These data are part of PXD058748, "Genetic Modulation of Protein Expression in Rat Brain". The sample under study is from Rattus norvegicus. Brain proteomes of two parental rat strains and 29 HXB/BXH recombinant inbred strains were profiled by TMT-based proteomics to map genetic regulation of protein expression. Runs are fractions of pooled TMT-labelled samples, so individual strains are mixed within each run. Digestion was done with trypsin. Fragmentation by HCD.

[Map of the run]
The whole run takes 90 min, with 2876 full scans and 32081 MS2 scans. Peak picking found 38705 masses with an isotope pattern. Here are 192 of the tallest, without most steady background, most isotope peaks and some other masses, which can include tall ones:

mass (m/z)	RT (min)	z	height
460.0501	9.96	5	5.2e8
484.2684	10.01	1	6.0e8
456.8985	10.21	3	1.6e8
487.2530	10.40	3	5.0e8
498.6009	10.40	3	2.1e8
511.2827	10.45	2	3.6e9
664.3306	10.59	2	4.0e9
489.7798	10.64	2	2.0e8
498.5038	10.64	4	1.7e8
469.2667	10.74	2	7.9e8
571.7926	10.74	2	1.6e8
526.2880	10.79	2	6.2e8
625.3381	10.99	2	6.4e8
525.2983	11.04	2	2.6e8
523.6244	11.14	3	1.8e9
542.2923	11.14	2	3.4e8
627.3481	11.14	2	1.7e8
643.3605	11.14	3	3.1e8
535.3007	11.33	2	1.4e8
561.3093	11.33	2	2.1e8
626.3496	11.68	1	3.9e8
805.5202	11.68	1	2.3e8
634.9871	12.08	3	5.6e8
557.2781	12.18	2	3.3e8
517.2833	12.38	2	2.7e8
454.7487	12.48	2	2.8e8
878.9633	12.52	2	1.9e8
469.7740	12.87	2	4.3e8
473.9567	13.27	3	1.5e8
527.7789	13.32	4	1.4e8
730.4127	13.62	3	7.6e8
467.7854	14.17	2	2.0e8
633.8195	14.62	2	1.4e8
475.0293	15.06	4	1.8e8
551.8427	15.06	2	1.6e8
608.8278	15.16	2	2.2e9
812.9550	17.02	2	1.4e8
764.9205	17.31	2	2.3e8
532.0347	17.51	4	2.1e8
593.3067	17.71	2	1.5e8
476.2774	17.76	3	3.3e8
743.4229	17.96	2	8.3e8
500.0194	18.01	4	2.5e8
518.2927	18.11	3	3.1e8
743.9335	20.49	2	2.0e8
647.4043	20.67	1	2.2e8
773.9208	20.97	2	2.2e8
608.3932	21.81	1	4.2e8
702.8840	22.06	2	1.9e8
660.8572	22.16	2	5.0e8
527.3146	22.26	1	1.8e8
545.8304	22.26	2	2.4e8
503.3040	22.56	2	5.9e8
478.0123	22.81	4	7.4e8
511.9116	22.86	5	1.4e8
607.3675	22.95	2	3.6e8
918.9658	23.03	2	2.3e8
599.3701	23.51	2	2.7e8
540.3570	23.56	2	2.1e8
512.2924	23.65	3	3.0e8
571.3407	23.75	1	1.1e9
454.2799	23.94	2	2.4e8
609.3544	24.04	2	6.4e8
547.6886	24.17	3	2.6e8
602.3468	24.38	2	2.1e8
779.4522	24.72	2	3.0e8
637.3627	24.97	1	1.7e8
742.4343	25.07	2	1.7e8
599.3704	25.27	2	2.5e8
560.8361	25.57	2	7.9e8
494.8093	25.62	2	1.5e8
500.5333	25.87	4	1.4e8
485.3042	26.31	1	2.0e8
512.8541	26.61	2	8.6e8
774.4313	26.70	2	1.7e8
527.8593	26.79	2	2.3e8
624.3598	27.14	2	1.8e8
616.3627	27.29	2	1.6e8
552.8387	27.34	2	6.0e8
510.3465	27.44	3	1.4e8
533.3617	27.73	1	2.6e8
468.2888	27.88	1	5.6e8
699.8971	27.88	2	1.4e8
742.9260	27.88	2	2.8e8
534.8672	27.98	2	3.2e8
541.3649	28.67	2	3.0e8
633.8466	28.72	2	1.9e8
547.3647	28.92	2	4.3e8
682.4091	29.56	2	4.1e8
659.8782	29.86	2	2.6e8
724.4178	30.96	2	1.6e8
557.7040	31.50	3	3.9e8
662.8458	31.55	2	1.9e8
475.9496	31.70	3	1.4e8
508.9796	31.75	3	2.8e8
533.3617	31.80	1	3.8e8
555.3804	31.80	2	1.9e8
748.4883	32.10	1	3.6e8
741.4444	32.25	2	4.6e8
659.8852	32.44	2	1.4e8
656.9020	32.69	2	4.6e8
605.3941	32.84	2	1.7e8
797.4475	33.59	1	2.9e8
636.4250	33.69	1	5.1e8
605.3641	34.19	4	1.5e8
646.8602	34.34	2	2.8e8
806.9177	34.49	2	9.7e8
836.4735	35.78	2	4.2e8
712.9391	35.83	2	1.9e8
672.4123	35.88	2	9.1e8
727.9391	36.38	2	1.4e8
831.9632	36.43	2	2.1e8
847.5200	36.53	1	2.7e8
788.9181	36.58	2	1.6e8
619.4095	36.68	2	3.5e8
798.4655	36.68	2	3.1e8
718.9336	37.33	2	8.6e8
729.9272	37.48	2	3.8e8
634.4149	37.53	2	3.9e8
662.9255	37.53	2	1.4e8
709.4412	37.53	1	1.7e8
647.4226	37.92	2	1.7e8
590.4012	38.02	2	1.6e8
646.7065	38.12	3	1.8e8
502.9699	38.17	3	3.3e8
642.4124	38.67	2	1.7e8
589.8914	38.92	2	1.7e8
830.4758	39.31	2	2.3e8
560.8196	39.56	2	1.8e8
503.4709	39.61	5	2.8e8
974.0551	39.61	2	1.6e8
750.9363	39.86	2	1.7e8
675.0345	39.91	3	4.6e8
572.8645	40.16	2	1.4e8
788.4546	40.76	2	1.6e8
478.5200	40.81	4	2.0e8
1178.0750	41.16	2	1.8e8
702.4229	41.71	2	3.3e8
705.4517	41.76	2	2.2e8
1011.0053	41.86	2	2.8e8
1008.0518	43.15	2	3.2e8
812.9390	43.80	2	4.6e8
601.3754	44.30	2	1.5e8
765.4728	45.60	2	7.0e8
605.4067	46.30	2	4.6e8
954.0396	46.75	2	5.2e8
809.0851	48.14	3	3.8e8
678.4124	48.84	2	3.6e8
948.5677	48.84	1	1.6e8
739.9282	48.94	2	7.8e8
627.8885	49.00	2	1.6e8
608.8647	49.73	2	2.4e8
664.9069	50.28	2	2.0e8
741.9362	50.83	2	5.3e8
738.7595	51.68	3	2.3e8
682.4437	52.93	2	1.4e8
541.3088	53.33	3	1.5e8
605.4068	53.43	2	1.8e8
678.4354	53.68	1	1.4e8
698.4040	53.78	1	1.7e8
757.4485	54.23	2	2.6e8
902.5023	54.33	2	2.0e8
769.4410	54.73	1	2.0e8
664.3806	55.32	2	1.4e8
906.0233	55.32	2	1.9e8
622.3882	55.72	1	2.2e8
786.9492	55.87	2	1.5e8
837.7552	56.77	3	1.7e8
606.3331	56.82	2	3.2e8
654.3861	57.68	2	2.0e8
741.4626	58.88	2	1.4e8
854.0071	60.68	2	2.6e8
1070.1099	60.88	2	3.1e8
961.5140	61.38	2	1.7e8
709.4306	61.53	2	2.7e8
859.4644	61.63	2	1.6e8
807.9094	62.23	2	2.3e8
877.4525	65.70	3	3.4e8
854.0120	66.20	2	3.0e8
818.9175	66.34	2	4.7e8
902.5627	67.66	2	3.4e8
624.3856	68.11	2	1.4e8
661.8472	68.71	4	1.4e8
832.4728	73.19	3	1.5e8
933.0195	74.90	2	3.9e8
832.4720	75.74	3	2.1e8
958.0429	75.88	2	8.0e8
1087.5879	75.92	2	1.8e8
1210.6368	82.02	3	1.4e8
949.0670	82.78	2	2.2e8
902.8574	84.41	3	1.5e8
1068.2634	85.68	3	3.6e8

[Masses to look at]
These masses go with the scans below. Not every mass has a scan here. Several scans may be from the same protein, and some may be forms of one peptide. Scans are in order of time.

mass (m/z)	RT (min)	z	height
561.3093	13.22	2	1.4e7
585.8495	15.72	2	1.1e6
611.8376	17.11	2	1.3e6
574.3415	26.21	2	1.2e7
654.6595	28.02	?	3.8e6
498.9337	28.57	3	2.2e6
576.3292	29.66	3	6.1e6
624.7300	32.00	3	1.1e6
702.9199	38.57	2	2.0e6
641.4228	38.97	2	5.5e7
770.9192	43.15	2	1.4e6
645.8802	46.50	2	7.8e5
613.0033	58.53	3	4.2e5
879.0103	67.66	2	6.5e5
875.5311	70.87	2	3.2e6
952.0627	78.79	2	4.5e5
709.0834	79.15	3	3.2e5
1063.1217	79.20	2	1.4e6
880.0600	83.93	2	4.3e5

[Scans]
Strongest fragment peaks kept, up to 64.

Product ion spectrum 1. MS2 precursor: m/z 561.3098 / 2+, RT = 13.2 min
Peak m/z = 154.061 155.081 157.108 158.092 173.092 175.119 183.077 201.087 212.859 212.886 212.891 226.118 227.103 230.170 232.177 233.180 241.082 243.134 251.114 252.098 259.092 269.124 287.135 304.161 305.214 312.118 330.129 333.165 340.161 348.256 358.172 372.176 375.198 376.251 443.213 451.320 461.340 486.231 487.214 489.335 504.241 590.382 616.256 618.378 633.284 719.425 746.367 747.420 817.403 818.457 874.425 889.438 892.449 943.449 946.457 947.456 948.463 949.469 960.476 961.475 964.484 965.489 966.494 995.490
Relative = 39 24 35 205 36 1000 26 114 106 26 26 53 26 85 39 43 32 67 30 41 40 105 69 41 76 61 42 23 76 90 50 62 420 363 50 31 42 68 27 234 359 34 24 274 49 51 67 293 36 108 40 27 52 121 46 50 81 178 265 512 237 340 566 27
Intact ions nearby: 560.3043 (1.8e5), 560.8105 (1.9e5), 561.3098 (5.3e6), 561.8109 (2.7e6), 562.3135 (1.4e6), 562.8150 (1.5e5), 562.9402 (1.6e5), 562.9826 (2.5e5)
Likeliest peptide: [TMTpro]-AIEEAER
How sure: likely, 80%
Also possible: [TMTpro]-ALEEAER (long shot, 20%)
Leucine and isoleucine cannot be told apart here.
Protein: Ubiquitin carboxyl-terminal hydrolase 8 (Usp8, D3ZN39)
Identified fragments for the first candidate: 175.119 [y1+]; 375.198 [y3+]; 376.251 [b1+]; 504.241 [y4+]; 747.420 [b4+]; 618.378 [b3+]; 489.335 [b2+]; 158.092 [y1-NH3+]; 201.087 [int EA]; 818.457 [b5+]; 348.256 [a1+]; 305.214 [intact tag]; 287.135 [y2-NH3+]; 486.231 [y4-H2O+]; 243.134 [int IE]; 746.367 [y6+]; 372.176 [int IEE]; 312.118 [int EEA-H2O]; 719.425 [a4+]; 443.213 [int IEEA]; 358.172 [y3-NH3+]; 633.284 [y5+]; 461.340 [a2+]; 330.129 [int EEA]; 304.161 [y2+]; 259.092 [int EE]; 173.092 [int EA-CO]; 157.108 [y1-H2O+]; 590.382 [a3+]; 241.082 [int EE-H2O]; 487.214 [y4-NH3+]; 183.077 [int EA-H2O]; 616.256 [y5-NH3+]

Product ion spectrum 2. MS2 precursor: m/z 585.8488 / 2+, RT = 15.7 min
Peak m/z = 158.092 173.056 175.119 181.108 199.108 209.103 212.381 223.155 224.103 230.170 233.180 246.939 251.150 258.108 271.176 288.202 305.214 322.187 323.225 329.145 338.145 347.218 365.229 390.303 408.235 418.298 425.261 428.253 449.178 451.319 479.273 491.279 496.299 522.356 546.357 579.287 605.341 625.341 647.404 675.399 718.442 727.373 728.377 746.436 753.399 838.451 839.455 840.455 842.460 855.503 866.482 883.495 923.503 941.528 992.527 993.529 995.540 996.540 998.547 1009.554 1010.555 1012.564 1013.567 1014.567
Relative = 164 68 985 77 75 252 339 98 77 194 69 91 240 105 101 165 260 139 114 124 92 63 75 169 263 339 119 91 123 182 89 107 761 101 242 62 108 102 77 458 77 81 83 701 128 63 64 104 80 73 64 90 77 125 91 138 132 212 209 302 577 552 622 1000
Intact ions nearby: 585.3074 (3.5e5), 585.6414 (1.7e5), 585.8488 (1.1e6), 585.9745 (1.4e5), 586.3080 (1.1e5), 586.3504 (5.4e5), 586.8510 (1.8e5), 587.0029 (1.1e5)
Likeliest peptide: [TMTpro]-LQEAHLR
How sure: near certain, 99%
Protein: Sodium-dependent proline transporter (Slc6a7, P28573)
Identified fragments: 175.119 [y1+]; 496.299 [y4+]; 746.436 [b4+]; 675.399 [b3+]; 418.298 [b1+]; 408.235 [y3-NH3+]; 305.214 [intact tag]; 546.357 [b2+]; 390.303 [a1+]; 288.202 [y2+]; 158.092 [y1-NH3+]; 322.187 [int AHL]; 753.399 [y6+]; 329.145 [int QEA]; 425.261 [y3+]; 625.341 [y5+]; 271.176 [y2-NH3+]; 338.145 [int EAH]; 883.495 [b5+]; 479.273 [y4-NH3+]; 718.442 [a4+]; 647.404 [a3+]; 855.503 [a5+]

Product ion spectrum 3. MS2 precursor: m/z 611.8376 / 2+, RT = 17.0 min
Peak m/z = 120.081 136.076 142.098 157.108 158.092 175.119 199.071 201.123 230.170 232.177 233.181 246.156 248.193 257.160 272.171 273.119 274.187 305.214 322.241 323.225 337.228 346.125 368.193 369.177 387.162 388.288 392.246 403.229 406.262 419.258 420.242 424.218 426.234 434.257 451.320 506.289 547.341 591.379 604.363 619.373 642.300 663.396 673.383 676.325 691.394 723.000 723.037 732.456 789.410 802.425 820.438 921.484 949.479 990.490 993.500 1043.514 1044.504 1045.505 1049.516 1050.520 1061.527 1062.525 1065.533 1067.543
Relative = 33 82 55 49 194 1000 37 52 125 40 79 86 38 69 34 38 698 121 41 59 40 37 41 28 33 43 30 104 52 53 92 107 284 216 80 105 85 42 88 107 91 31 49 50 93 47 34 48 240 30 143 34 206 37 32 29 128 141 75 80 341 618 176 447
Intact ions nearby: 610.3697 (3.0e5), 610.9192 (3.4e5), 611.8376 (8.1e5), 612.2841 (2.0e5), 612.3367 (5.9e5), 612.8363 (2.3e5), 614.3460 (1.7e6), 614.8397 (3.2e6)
Likeliest peptide: [TMTpro]-ELGSEEVR
How sure: very likely, 90%
Protein: Zinc finger and BTB domain-containing protein 14 (Zbtb14, F1LMU5)
Identified fragments: 175.119 [y1+]; 274.187 [y2+]; 789.410 [y7+]; 434.257 [b1+]; 949.479 [b6+]; 158.092 [y1-NH3+]; 820.438 [b5+]; 305.214 [intact tag]; 403.229 [y3+]; 691.394 [b4+]; 604.363 [b3+]; 547.341 [b2+]; 257.160 [y2-NH3+]; 406.262 [a1+]; 676.325 [y6+]; 157.108 [y1-H2O+]; 673.383 [b4-H2O+]; 346.125 [int SEE]; 921.484 [a6+]; 663.396 [a4+]; 802.425 [b5-H2O+]

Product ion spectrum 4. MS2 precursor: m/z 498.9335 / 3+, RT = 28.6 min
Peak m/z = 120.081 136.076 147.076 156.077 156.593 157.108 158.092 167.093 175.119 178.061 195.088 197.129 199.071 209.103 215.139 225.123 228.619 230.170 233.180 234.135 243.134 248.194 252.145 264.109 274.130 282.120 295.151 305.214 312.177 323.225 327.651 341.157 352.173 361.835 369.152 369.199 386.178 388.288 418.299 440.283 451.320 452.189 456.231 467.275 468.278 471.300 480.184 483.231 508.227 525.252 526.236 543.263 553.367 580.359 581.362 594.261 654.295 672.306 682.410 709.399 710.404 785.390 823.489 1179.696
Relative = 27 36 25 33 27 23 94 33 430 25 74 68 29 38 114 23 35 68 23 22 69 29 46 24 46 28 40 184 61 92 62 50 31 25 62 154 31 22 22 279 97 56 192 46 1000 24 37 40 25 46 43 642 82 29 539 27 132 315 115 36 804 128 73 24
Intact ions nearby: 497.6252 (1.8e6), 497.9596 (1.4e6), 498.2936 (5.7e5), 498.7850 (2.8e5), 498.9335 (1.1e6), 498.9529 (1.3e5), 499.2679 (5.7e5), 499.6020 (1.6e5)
Likeliest peptide: [TMTpro]-YLELESSGHR
How sure: near certain, 99%
Protein: Protein kinase C-binding protein NELL2 (Nell2, Q62918)
Identified fragments: 468.278 [b1+]; 710.404 [b3+]; 543.263 [y5+]; 581.362 [b2+]; 175.119 [y1+]; 672.306 [y6+]; 440.283 [a1+]; 456.231 [y4+]; 305.214 [intact tag]; 369.199 [y3+]; 654.295 [y6-H2O+]; 785.390 [y7+]; 682.410 [a3+]; 215.139 [int LE-CO]; 158.092 [y1-NH3+]; 553.367 [a2+]; 195.088 [int GH]; 823.489 [b4+]; 243.134 [int LE]; 369.152 [int SSGH]; 327.651 [y6-H2O++]; 312.177 [y2+]; 525.252 [y5-H2O+]; 526.236 [y5-NH3+]; 295.151 [y2-NH3+]; 136.076 [Imm-Y]; 228.619 [y4++]; 167.093 [int GH-CO]; 352.173 [y3-NH3+]; 282.120 [int SGH]; 156.593 [y2++]; 264.109 [int SGH-H2O]; 157.108 [y1-H2O+]; 225.123 [int LE-H2O]

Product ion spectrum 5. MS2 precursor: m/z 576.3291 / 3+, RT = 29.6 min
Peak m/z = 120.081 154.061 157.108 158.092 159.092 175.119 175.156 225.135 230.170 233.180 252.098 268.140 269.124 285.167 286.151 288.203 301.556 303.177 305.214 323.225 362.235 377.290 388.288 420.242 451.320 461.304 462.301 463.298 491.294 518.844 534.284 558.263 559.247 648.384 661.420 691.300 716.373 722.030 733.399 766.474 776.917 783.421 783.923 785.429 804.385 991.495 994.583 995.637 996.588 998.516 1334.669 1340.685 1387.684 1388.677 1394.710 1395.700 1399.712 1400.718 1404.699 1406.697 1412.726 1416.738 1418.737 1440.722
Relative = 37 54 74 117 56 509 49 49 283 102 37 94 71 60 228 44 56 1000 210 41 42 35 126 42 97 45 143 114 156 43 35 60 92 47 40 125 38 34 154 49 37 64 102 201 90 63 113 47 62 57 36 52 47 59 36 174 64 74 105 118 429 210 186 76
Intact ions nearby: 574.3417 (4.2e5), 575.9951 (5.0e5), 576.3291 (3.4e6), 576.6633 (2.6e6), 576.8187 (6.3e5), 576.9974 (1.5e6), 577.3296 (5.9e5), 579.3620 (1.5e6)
Likeliest peptide: [TMTpro]-WK[TMTpro]IDGSEQR
How sure: near certain, 99%
Protein: Ig kappa chain C region, A allele (P01836)
Identified fragments: 303.177 [y2+]; 175.119 [y1+]; 286.151 [y2-NH3+]; 305.214 [intact tag]; 491.294 [b1+]; 462.301 [b2++]; 691.300 [y6+]; 158.092 [y1-NH3+]; 463.298 [a1+]; 559.247 [y5-NH3+]; 804.385 [y7+]; 157.108 [y1-H2O+]; 558.263 [y5-H2O+]; 285.167 [y2-H2O+]; 159.092 [Imm-W]; 648.384 [b6++]; 518.844 [b3++]; 661.420 [int K[TMTpro]ID]

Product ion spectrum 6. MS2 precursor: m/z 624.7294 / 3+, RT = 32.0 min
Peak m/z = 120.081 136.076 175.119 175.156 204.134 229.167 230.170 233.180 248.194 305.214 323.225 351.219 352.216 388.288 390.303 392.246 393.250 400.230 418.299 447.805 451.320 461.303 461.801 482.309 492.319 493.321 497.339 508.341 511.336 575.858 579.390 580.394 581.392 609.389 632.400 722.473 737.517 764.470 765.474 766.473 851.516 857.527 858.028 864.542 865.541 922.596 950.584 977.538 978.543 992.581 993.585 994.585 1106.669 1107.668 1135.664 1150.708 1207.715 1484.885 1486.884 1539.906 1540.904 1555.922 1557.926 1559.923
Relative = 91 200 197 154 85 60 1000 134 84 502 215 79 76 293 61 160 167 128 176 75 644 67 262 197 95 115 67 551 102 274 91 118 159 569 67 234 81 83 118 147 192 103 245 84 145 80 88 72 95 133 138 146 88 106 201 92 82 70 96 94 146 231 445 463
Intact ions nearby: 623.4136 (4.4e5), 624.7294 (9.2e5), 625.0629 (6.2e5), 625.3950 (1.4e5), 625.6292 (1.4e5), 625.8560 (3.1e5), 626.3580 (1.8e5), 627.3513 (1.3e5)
Likeliest peptide: [TMTpro]-K[TMTpro]GQVELTGK[TMTpro]
How sure: near certain, 99%
Protein: Alkyldihydroxyacetonephosphate synthase, peroxisomal (Agps, Q9EQR2)
Identified fragments: 451.320 [y1+]; 609.389 [y3+]; 508.341 [y2+]; 305.214 [intact tag]; 575.858 [b5++]; 461.801 [b3++]; 722.473 [y4+]; 1135.664 [y8+]; 851.516 [y5+]; 511.336 [b4++]; 1150.708 [b5+]; 950.584 [y6+]; 737.517 [b1+]; 922.596 [b3+]; 632.400 [b6++]

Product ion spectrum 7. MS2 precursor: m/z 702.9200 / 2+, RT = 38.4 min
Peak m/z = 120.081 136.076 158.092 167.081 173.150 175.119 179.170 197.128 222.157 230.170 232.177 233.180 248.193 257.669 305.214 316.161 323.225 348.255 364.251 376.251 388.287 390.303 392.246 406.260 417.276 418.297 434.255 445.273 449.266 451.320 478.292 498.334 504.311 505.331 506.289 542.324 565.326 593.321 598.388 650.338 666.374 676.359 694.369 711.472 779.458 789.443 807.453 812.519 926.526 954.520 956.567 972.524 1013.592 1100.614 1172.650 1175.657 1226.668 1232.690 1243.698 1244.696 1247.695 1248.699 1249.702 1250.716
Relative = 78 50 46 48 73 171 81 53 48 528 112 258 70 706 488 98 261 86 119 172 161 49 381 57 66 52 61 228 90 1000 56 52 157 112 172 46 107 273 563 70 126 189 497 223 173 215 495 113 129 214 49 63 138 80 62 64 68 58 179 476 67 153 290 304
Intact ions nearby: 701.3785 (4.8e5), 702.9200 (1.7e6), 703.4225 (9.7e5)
Likeliest peptide: [TMTpro]-SGGTSLFK[TMTpro]
How sure: toss-up, 50%
Identified fragments: 451.320 [y1+]; 598.388 [y2+]; 694.369 [b5+]; 807.453 [b6+]; 305.214 [intact tag]; 392.246 [b1+]; 711.472 [y3+]; 789.443 [b6-H2O+]; 954.520 [b7+]; 676.359 [b5-H2O+]; 779.458 [a6+]; 506.289 [b3+]; 1013.592 [y7+]; 926.526 [a7+]; 666.374 [a5+]; 364.251 [a1+]; 449.266 [b2+]; 120.081 [Imm-F]; 478.292 [a3+]; 956.567 [y6+]

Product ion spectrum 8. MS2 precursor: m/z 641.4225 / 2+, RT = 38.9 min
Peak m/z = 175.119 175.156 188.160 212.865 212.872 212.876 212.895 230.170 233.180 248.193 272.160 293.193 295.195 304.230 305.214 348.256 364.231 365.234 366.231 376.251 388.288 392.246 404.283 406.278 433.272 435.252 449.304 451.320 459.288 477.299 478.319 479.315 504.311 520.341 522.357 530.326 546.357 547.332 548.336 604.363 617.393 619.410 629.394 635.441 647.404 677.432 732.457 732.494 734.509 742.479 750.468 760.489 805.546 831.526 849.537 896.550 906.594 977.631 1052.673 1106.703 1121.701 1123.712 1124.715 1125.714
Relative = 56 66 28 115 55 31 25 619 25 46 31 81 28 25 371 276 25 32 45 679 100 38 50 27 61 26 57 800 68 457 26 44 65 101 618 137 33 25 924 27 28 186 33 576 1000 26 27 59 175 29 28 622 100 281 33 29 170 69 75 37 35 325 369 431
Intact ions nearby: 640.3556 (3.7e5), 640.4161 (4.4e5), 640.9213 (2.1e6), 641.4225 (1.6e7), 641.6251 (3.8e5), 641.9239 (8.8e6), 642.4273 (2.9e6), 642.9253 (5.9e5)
Likeliest peptide: [TMTpro]-ATAVLAK[TMTpro]
How sure: near certain, 99%
Protein: Ubiquitin conjugating enzyme E2 V1 (Ube2v1l1, A0ABK0LZ33)
Identified fragments: 647.404 [b4+]; 548.336 [b3+]; 451.320 [y1+]; 376.251 [b1+]; 760.489 [b5+]; 522.357 [y2+]; 635.441 [y3+]; 477.299 [b2+]; 305.214 [intact tag]; 831.526 [b6+]; 348.256 [a1+]; 619.410 [a4+]; 734.509 [y4+]; 906.594 [y6+]; 530.326 [b3-H2O+]; 520.341 [a3+]; 805.546 [y5+]; 459.288 [b2-H2O+]; 732.494 [a5+]; 449.304 [a2+]; 629.394 [b4-H2O+]; 272.160 [int TAV]; 742.479 [b5-H2O+]

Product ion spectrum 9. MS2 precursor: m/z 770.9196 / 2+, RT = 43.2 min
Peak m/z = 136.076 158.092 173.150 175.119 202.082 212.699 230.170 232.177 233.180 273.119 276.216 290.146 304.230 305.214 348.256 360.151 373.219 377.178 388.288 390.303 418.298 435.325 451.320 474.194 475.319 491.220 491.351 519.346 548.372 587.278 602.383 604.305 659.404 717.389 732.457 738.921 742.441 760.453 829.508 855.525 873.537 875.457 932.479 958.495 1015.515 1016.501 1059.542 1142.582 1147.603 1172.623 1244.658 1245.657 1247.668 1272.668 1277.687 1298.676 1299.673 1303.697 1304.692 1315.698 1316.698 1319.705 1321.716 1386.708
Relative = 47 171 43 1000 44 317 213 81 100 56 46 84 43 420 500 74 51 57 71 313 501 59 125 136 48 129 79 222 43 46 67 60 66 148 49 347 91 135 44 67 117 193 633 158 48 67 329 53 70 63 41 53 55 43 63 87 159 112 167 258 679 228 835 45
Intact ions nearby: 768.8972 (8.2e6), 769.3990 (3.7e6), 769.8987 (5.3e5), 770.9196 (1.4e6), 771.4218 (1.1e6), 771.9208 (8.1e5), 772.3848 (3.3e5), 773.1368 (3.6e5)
Likeliest peptide: [TMTpro]-LTM[Oxidation]GTLLNSDR
How sure: near certain, 99%
Protein: Voltage-dependent calcium channel gamma-3 subunit (Cacng3, Q8VHX0)
Identified fragments: 175.119 [y1+]; 418.298 [b1+]; 305.214 [intact tag]; 738.921 [p-CH4SO++]; 1059.542 [y10-CH4SO+]; 390.303 [a1+]; 519.346 [b2+]; 875.457 [y8+]; 158.092 [y1-NH3+]; 958.495 [y9-CH4SO+]; 717.389 [y6+]; 474.194 [y4-NH3+]; 760.453 [b5-CH4SO+]; 491.220 [y4+]; 873.537 [b6-CH4SO+]; 290.146 [y2+]; 491.351 [a2+]; 360.151 [y3-NH3+]; 602.383 [b3-CH4SO+]; 659.404 [b4-CH4SO+]; 604.305 [y5+]; 377.178 [y3+]; 273.119 [y2-NH3+]; 587.278 [y5-NH3+]

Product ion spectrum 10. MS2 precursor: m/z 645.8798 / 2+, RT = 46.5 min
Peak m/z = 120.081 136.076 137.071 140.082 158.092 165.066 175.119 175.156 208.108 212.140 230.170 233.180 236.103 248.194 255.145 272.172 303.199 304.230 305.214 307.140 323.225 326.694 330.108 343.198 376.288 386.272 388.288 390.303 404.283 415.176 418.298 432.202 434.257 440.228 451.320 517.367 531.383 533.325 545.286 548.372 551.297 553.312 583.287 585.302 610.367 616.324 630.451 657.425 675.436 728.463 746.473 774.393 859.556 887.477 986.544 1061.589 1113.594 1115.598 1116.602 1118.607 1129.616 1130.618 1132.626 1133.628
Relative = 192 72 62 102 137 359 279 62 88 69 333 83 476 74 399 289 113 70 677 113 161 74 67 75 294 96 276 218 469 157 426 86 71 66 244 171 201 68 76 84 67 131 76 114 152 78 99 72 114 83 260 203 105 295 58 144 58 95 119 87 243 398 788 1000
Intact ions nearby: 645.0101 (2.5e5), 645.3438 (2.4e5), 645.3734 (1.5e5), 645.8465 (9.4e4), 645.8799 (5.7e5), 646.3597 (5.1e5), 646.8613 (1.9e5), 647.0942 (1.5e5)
Likeliest peptide: [TMTpro]-VLGTALC[Carbamidomethyl]PR
How sure: near certain, 99%
Protein: DM1 locus, WD repeat containing (Dmwd, F1M3D2)
Identified fragments: 305.214 [intact tag]; 404.283 [b1+]; 255.145 [y2-NH3+]; 887.477 [y8+]; 376.288 [a1+]; 272.172 [y2+]; 175.119 [y1+]; 746.473 [b5+]; 774.393 [y7+]; 517.367 [b2+]; 415.176 [y3-NH3+]; 158.092 [y1-NH3+]; 675.436 [b4+]; 859.556 [b6+]; 432.202 [y3+]; 728.463 [b5-H2O+]; 616.324 [y5+]; 545.286 [y4+]; 343.198 [int LGTA]; 657.425 [b4-H2O+]

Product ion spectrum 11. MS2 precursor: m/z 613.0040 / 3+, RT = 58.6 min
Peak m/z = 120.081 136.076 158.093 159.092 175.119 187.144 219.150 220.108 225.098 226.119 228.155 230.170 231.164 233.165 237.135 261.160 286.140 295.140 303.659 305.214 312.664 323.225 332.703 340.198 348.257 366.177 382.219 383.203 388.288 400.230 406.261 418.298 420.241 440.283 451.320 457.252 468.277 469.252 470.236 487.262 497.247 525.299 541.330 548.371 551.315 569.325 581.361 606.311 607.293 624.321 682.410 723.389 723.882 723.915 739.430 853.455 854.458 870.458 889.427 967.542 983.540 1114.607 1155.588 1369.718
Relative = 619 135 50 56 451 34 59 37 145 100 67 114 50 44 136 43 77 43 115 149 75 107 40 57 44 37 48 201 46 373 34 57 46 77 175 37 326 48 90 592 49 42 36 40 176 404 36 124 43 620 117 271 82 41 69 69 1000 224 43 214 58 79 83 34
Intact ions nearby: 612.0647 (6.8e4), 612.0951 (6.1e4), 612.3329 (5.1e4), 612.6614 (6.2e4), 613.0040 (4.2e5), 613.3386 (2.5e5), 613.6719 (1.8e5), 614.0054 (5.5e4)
Likeliest peptide: [TMTpro]-YTIGDIFVHSPQR
How sure: near certain, 99%
Protein: Signal-induced proliferation-associated 1-like protein 2 (Sipa1l2, Q5JCS6)
Identified fragments: 854.458 [b5+]; 624.321 [y5+]; 120.081 [Imm-F]; 487.262 [y4+]; 175.119 [y1+]; 569.325 [b2+]; 400.230 [y3+]; 468.277 [b1+]; 723.389 [y6+]; 870.458 [y7+]; 967.542 [b6+]; 383.203 [y3-NH3+]; 551.315 [b2-H2O+]; 305.214 [intact tag]; 225.098 [int HS]; 237.135 [int VH]; 136.076 [Imm-Y]; 606.311 [y5-H2O+]; 682.410 [b3+]; 303.659 [y5-H2O++]; 226.119 [int PQ]; 470.236 [y4-NH3+]; 1155.588 [y10+]; 1114.607 [b7+]; 286.140 [int IGD]; 440.283 [a1+]; 312.664 [y5++]; 739.430 [b4+]; 983.540 [y8+]; 158.093 [y1-NH3+]; 469.252 [y4-H2O+]; 382.219 [y3-H2O+]; 233.165 [int IF-CO]; 261.160 [int IF]; 607.293 [y5-NH3+]; 541.330 [a2+]; 1369.718 [y12+]

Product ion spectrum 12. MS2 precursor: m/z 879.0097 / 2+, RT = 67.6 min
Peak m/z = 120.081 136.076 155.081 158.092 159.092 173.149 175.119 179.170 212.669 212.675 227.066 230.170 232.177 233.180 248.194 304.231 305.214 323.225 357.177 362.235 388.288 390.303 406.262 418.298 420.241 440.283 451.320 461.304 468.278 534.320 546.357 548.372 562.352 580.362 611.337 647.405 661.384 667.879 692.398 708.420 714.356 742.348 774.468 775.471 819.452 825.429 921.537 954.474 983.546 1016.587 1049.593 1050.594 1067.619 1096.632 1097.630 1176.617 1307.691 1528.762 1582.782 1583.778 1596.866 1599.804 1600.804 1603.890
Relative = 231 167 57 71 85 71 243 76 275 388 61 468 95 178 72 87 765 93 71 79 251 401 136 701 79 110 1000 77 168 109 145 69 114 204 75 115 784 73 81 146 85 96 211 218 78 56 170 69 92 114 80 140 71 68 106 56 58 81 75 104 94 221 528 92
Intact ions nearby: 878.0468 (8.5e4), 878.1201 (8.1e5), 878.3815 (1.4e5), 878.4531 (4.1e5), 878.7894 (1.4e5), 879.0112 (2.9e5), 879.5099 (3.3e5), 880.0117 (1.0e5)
Likeliest peptide: [TMTpro]-LQDLFQQEK[TMTpro]
How sure: near certain, 99%
Protein: 1-phosphatidylinositol 3-phosphate 5-kinase (Pikfyve, A0A8I5YBG1)
Identified fragments: 451.320 [y1+]; 661.384 [b3+]; 305.214 [intact tag]; 418.298 [b1+]; 390.303 [a1+]; 120.081 [Imm-F]; 774.468 [b4+]; 580.362 [y2+]; 921.537 [b5+]; 708.420 [y3+]; 546.357 [b2+]; 562.352 [y2-H2O+]; 983.546 [y5+]; 1049.593 [b6+]; 819.452 [y4-NH3+]; 357.177 [int QDL]; 1096.632 [y6+]

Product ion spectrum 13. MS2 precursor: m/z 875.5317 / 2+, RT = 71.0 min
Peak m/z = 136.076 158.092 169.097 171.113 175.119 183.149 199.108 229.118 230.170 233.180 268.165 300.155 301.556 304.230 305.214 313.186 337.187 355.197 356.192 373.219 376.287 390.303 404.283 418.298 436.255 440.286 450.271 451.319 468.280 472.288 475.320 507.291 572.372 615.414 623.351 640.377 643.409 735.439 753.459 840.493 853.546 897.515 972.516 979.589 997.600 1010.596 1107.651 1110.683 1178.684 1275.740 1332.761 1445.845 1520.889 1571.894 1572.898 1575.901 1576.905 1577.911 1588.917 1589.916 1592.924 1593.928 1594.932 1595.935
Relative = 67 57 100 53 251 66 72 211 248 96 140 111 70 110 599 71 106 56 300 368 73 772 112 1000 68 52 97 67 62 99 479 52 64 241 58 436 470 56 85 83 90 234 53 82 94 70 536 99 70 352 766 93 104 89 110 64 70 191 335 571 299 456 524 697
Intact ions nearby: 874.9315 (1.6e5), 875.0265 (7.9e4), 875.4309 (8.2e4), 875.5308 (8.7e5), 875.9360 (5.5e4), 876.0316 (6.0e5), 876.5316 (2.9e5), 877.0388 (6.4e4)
Likeliest peptide: [TMTpro]-LGPAPLGSLPAVPTR
How sure: near certain, 99%
Protein: N-acylglucosamine 2-epimerase (Renbp, P51607)
Identified fragments: 418.298 [b1+]; 390.303 [a1+]; 1332.761 [y14+]; 305.214 [intact tag]; 1107.651 [y11+]; 475.320 [b2+]; 643.409 [b4+]; 640.377 [y6+]; 373.219 [y3+]; 1275.740 [y13+]; 356.192 [y3-NH3+]; 175.119 [y1+]; 615.414 [a4+]; 897.515 [y9+]; 268.165 [int PLG]; 169.097 [int PA]; 472.288 [y4+]; 1110.683 [b9+]; 997.600 [b8+]; 853.546 [b6+]; 753.459 [y7+]; 840.493 [y8+]; 979.589 [b8-H2O+]; 199.108 [int PT]; 1010.596 [y10+]; 1178.684 [y12+]; 436.255 [int PAPLG]; 572.372 [b3+]; 468.280 [int PLGSL]; 623.351 [y6-NH3+]; 158.092 [y1-NH3+]; 355.197 [int PLGS]; 171.113 [int LG]

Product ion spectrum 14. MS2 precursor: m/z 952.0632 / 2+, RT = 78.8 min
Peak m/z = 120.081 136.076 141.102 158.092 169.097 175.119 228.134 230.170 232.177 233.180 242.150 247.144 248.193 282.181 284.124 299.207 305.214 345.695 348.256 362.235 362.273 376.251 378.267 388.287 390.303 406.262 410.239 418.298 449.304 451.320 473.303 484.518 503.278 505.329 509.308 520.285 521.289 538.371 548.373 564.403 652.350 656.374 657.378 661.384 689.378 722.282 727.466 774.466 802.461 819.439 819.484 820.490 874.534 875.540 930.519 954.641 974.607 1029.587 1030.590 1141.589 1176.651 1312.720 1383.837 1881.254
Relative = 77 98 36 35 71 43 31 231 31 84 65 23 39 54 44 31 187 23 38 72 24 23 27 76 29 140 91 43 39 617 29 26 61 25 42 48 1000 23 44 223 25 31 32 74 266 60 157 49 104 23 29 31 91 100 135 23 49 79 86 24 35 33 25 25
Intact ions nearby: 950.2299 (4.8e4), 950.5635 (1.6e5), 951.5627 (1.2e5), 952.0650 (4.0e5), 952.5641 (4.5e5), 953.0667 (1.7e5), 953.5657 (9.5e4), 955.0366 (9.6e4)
Likeliest peptide: [TMTpro]-TDPALQVFYIK[TMTpro]
How sure: near certain, 99%
Protein: Plexin C1 (Plxnc1, A0A8I5ZKT8)
Identified fragments: 521.289 [b2+]; 451.320 [y1+]; 689.378 [b4+]; 564.403 [y2+]; 305.214 [intact tag]; 727.466 [y3+]; 406.262 [b1+]; 930.519 [b6+]; 802.461 [b5+]; 875.540 [y4+ 13C]; 136.076 [Imm-Y]; 874.534 [y4+]; 410.239 [int PALQ]; 1030.590 [b7+ 13C]; 1029.587 [b7+]; 120.081 [Imm-F]; 661.384 [a4+]; 169.097 [int PA]; 242.150 [int LQ]; 503.278 [b2-H2O+]; 282.181 [int PAL]; 774.466 [a5+]; 284.124 [int DPA]; 509.308 [int PALQV]; 141.102 [int PA-CO]; 1176.651 [b8+]; 656.374 [int PALQVF]; 228.134 [int QV]; 378.267 [a1+]; 247.144 [int VF]

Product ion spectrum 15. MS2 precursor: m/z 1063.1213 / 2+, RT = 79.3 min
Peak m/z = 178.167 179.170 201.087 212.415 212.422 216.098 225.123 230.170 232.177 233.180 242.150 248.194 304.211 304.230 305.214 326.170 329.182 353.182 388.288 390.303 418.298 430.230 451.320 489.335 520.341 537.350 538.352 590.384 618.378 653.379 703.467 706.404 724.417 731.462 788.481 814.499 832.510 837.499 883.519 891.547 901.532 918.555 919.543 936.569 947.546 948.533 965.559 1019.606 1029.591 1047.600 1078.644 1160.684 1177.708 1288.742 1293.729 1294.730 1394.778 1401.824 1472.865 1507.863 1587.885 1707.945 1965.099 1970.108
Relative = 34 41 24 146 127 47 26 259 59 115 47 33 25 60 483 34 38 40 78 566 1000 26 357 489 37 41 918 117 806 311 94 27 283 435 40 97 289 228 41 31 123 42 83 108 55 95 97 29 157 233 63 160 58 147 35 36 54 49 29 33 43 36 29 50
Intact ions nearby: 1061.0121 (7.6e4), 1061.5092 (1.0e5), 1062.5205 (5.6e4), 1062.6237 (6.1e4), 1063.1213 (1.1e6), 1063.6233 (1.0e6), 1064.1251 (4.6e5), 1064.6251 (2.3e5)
Likeliest peptide: [TMTpro]-IAELTSQLQLADSK[TMTpro]
How sure: near certain, 99%
Protein: Protein phosphatase 1 regulatory subunit 21 (Ppp1r21, F1LYZ8)
Identified fragments: 418.298 [b1+]; 538.352 [y2+]; 618.378 [b3+]; 390.303 [a1+]; 489.335 [b2+]; 305.214 [intact tag]; 731.462 [b4+]; 451.320 [y1+]; 653.379 [y3+]; 832.510 [b5+]; 724.417 [y4+]; 1047.600 [b7+]; 837.499 [y5+]; 1160.684 [b8+]; 1029.591 [b7-H2O+]; 1288.742 [b9+]; 901.532 [b6-H2O+]; 590.384 [a3+]; 814.499 [b5-H2O+]; 965.559 [y6+]; 948.533 [y6-NH3+]; 703.467 [a4+]; 919.543 [b6+]; 1078.644 [y7+]; 947.546 [y6-H2O+]; 1394.778 [y10+]; 1401.824 [b10+]; 242.150 [int QL]; 216.098 [int SQ]; 1587.885 [b12+]; 329.182 [int SQL]; 520.341 [y2-H2O+]; 1294.730 [y9+ 13C]; 1707.945 [y13+]; 1293.729 [y9+]; 1507.863 [y11+]; 891.547 [a6+]; 1019.606 [a7+]; 1472.865 [b11+]; 706.404 [y4-H2O+]; 430.230 [int LTSQ]; 201.087 [int AE]

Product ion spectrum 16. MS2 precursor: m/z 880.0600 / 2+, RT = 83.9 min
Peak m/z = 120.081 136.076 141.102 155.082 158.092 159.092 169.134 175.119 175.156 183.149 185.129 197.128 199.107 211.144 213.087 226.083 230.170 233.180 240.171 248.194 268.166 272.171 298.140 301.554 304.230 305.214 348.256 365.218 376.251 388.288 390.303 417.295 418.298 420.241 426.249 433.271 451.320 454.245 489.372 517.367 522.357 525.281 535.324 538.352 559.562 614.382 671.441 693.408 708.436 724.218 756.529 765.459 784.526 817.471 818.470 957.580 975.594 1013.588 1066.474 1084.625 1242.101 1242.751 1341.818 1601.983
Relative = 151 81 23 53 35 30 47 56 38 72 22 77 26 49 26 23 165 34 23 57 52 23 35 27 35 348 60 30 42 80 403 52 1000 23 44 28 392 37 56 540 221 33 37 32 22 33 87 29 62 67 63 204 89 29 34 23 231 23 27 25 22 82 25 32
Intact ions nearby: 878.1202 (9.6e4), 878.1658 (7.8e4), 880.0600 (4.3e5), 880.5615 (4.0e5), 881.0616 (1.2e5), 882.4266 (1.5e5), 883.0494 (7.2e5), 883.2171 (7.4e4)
Likeliest peptide: [TMTpro]-IVPGLPLGWAK[TMTpro]
How sure: near certain, 99%
Protein: Ubiquitin carboxyl-terminal hydrolase 8 (Usp8, D3ZN39)
Identified fragments: 418.298 [b1+]; 517.367 [b2+]; 390.303 [a1+]; 451.320 [y1+]; 305.214 [intact tag]; 975.594 [y6+]; 522.357 [y2+]; 765.459 [y4+]; 784.526 [b5+]; 671.441 [b4+]; 1242.751 [y9+]; 197.128 [int VP]; 183.149 [int LP-CO]; 756.529 [a5+]; 708.436 [y3+]; 489.372 [a2+]; 155.082 [int PG]; 268.166 [int PGL]; 211.144 [int LP]; 169.134 [int VP-CO]; 535.324 [int PGLPLG]; 454.245 [int PLGW]; 525.281 [int PLGWA]; 365.218 [int PGLP]; 159.092 [Imm-W]; 1341.818 [y10+]

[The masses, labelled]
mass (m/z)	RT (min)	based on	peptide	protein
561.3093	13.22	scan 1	[TMTpro]-AIEEAER (I or L uncertain)	Usp8
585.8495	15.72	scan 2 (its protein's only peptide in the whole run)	[TMTpro]-LQEAHLR	Slc6a7 (rests on one peptide)
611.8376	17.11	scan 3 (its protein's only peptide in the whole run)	[TMTpro]-ELGSEEVR	Zbtb14 (rests on one peptide)
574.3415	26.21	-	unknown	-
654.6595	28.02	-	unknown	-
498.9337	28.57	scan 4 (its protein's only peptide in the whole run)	[TMTpro]-YLELESSGHR	Nell2 (rests on one peptide)
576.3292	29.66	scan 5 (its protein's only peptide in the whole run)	[TMTpro]-WK[TMTpro]IDGSEQR	Ig kappa chain C region, A allele (P01836) (rests on one peptide)
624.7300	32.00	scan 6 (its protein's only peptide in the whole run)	[TMTpro]-K[TMTpro]GQVELTGK[TMTpro]	Agps (rests on one peptide)
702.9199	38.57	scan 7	[TMTpro]-SGGTSLFK[TMTpro] (only a guess)	-
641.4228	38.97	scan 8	[TMTpro]-ATAVLAK[TMTpro]	Ube2v1l1
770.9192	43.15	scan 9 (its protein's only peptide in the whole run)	[TMTpro]-LTM[Oxidation]GTLLNSDR	Cacng3 (rests on one peptide)
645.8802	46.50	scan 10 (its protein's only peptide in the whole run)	[TMTpro]-VLGTALC[Carbamidomethyl]PR	Dmwd (rests on one peptide)
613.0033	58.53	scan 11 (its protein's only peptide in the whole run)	[TMTpro]-YTIGDIFVHSPQR	Sipa1l2 (rests on one peptide)
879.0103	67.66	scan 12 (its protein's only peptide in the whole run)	[TMTpro]-LQDLFQQEK[TMTpro]	Pikfyve (rests on one peptide)
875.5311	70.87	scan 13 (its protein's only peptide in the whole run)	[TMTpro]-LGPAPLGSLPAVPTR	Renbp (rests on one peptide)
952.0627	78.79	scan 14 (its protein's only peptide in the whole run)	[TMTpro]-TDPALQVFYIK[TMTpro]	Plxnc1 (rests on one peptide)
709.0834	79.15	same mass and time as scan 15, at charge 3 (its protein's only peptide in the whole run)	[TMTpro]-IAELTSQLQLADSK[TMTpro]	Ppp1r21 (rests on one peptide)
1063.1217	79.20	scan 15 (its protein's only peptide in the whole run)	[TMTpro]-IAELTSQLQLADSK[TMTpro]	Ppp1r21 (rests on one peptide)
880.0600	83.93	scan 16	[TMTpro]-IVPGLPLGWAK[TMTpro]	Usp8

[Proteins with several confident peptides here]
- Scans 1 and 16: 2 peptides of Ubiquitin carboxyl-terminal hydrolase 8 (Usp8, D3ZN39). These scans cover residues 98-104 and 610-620 of its 1081 residues.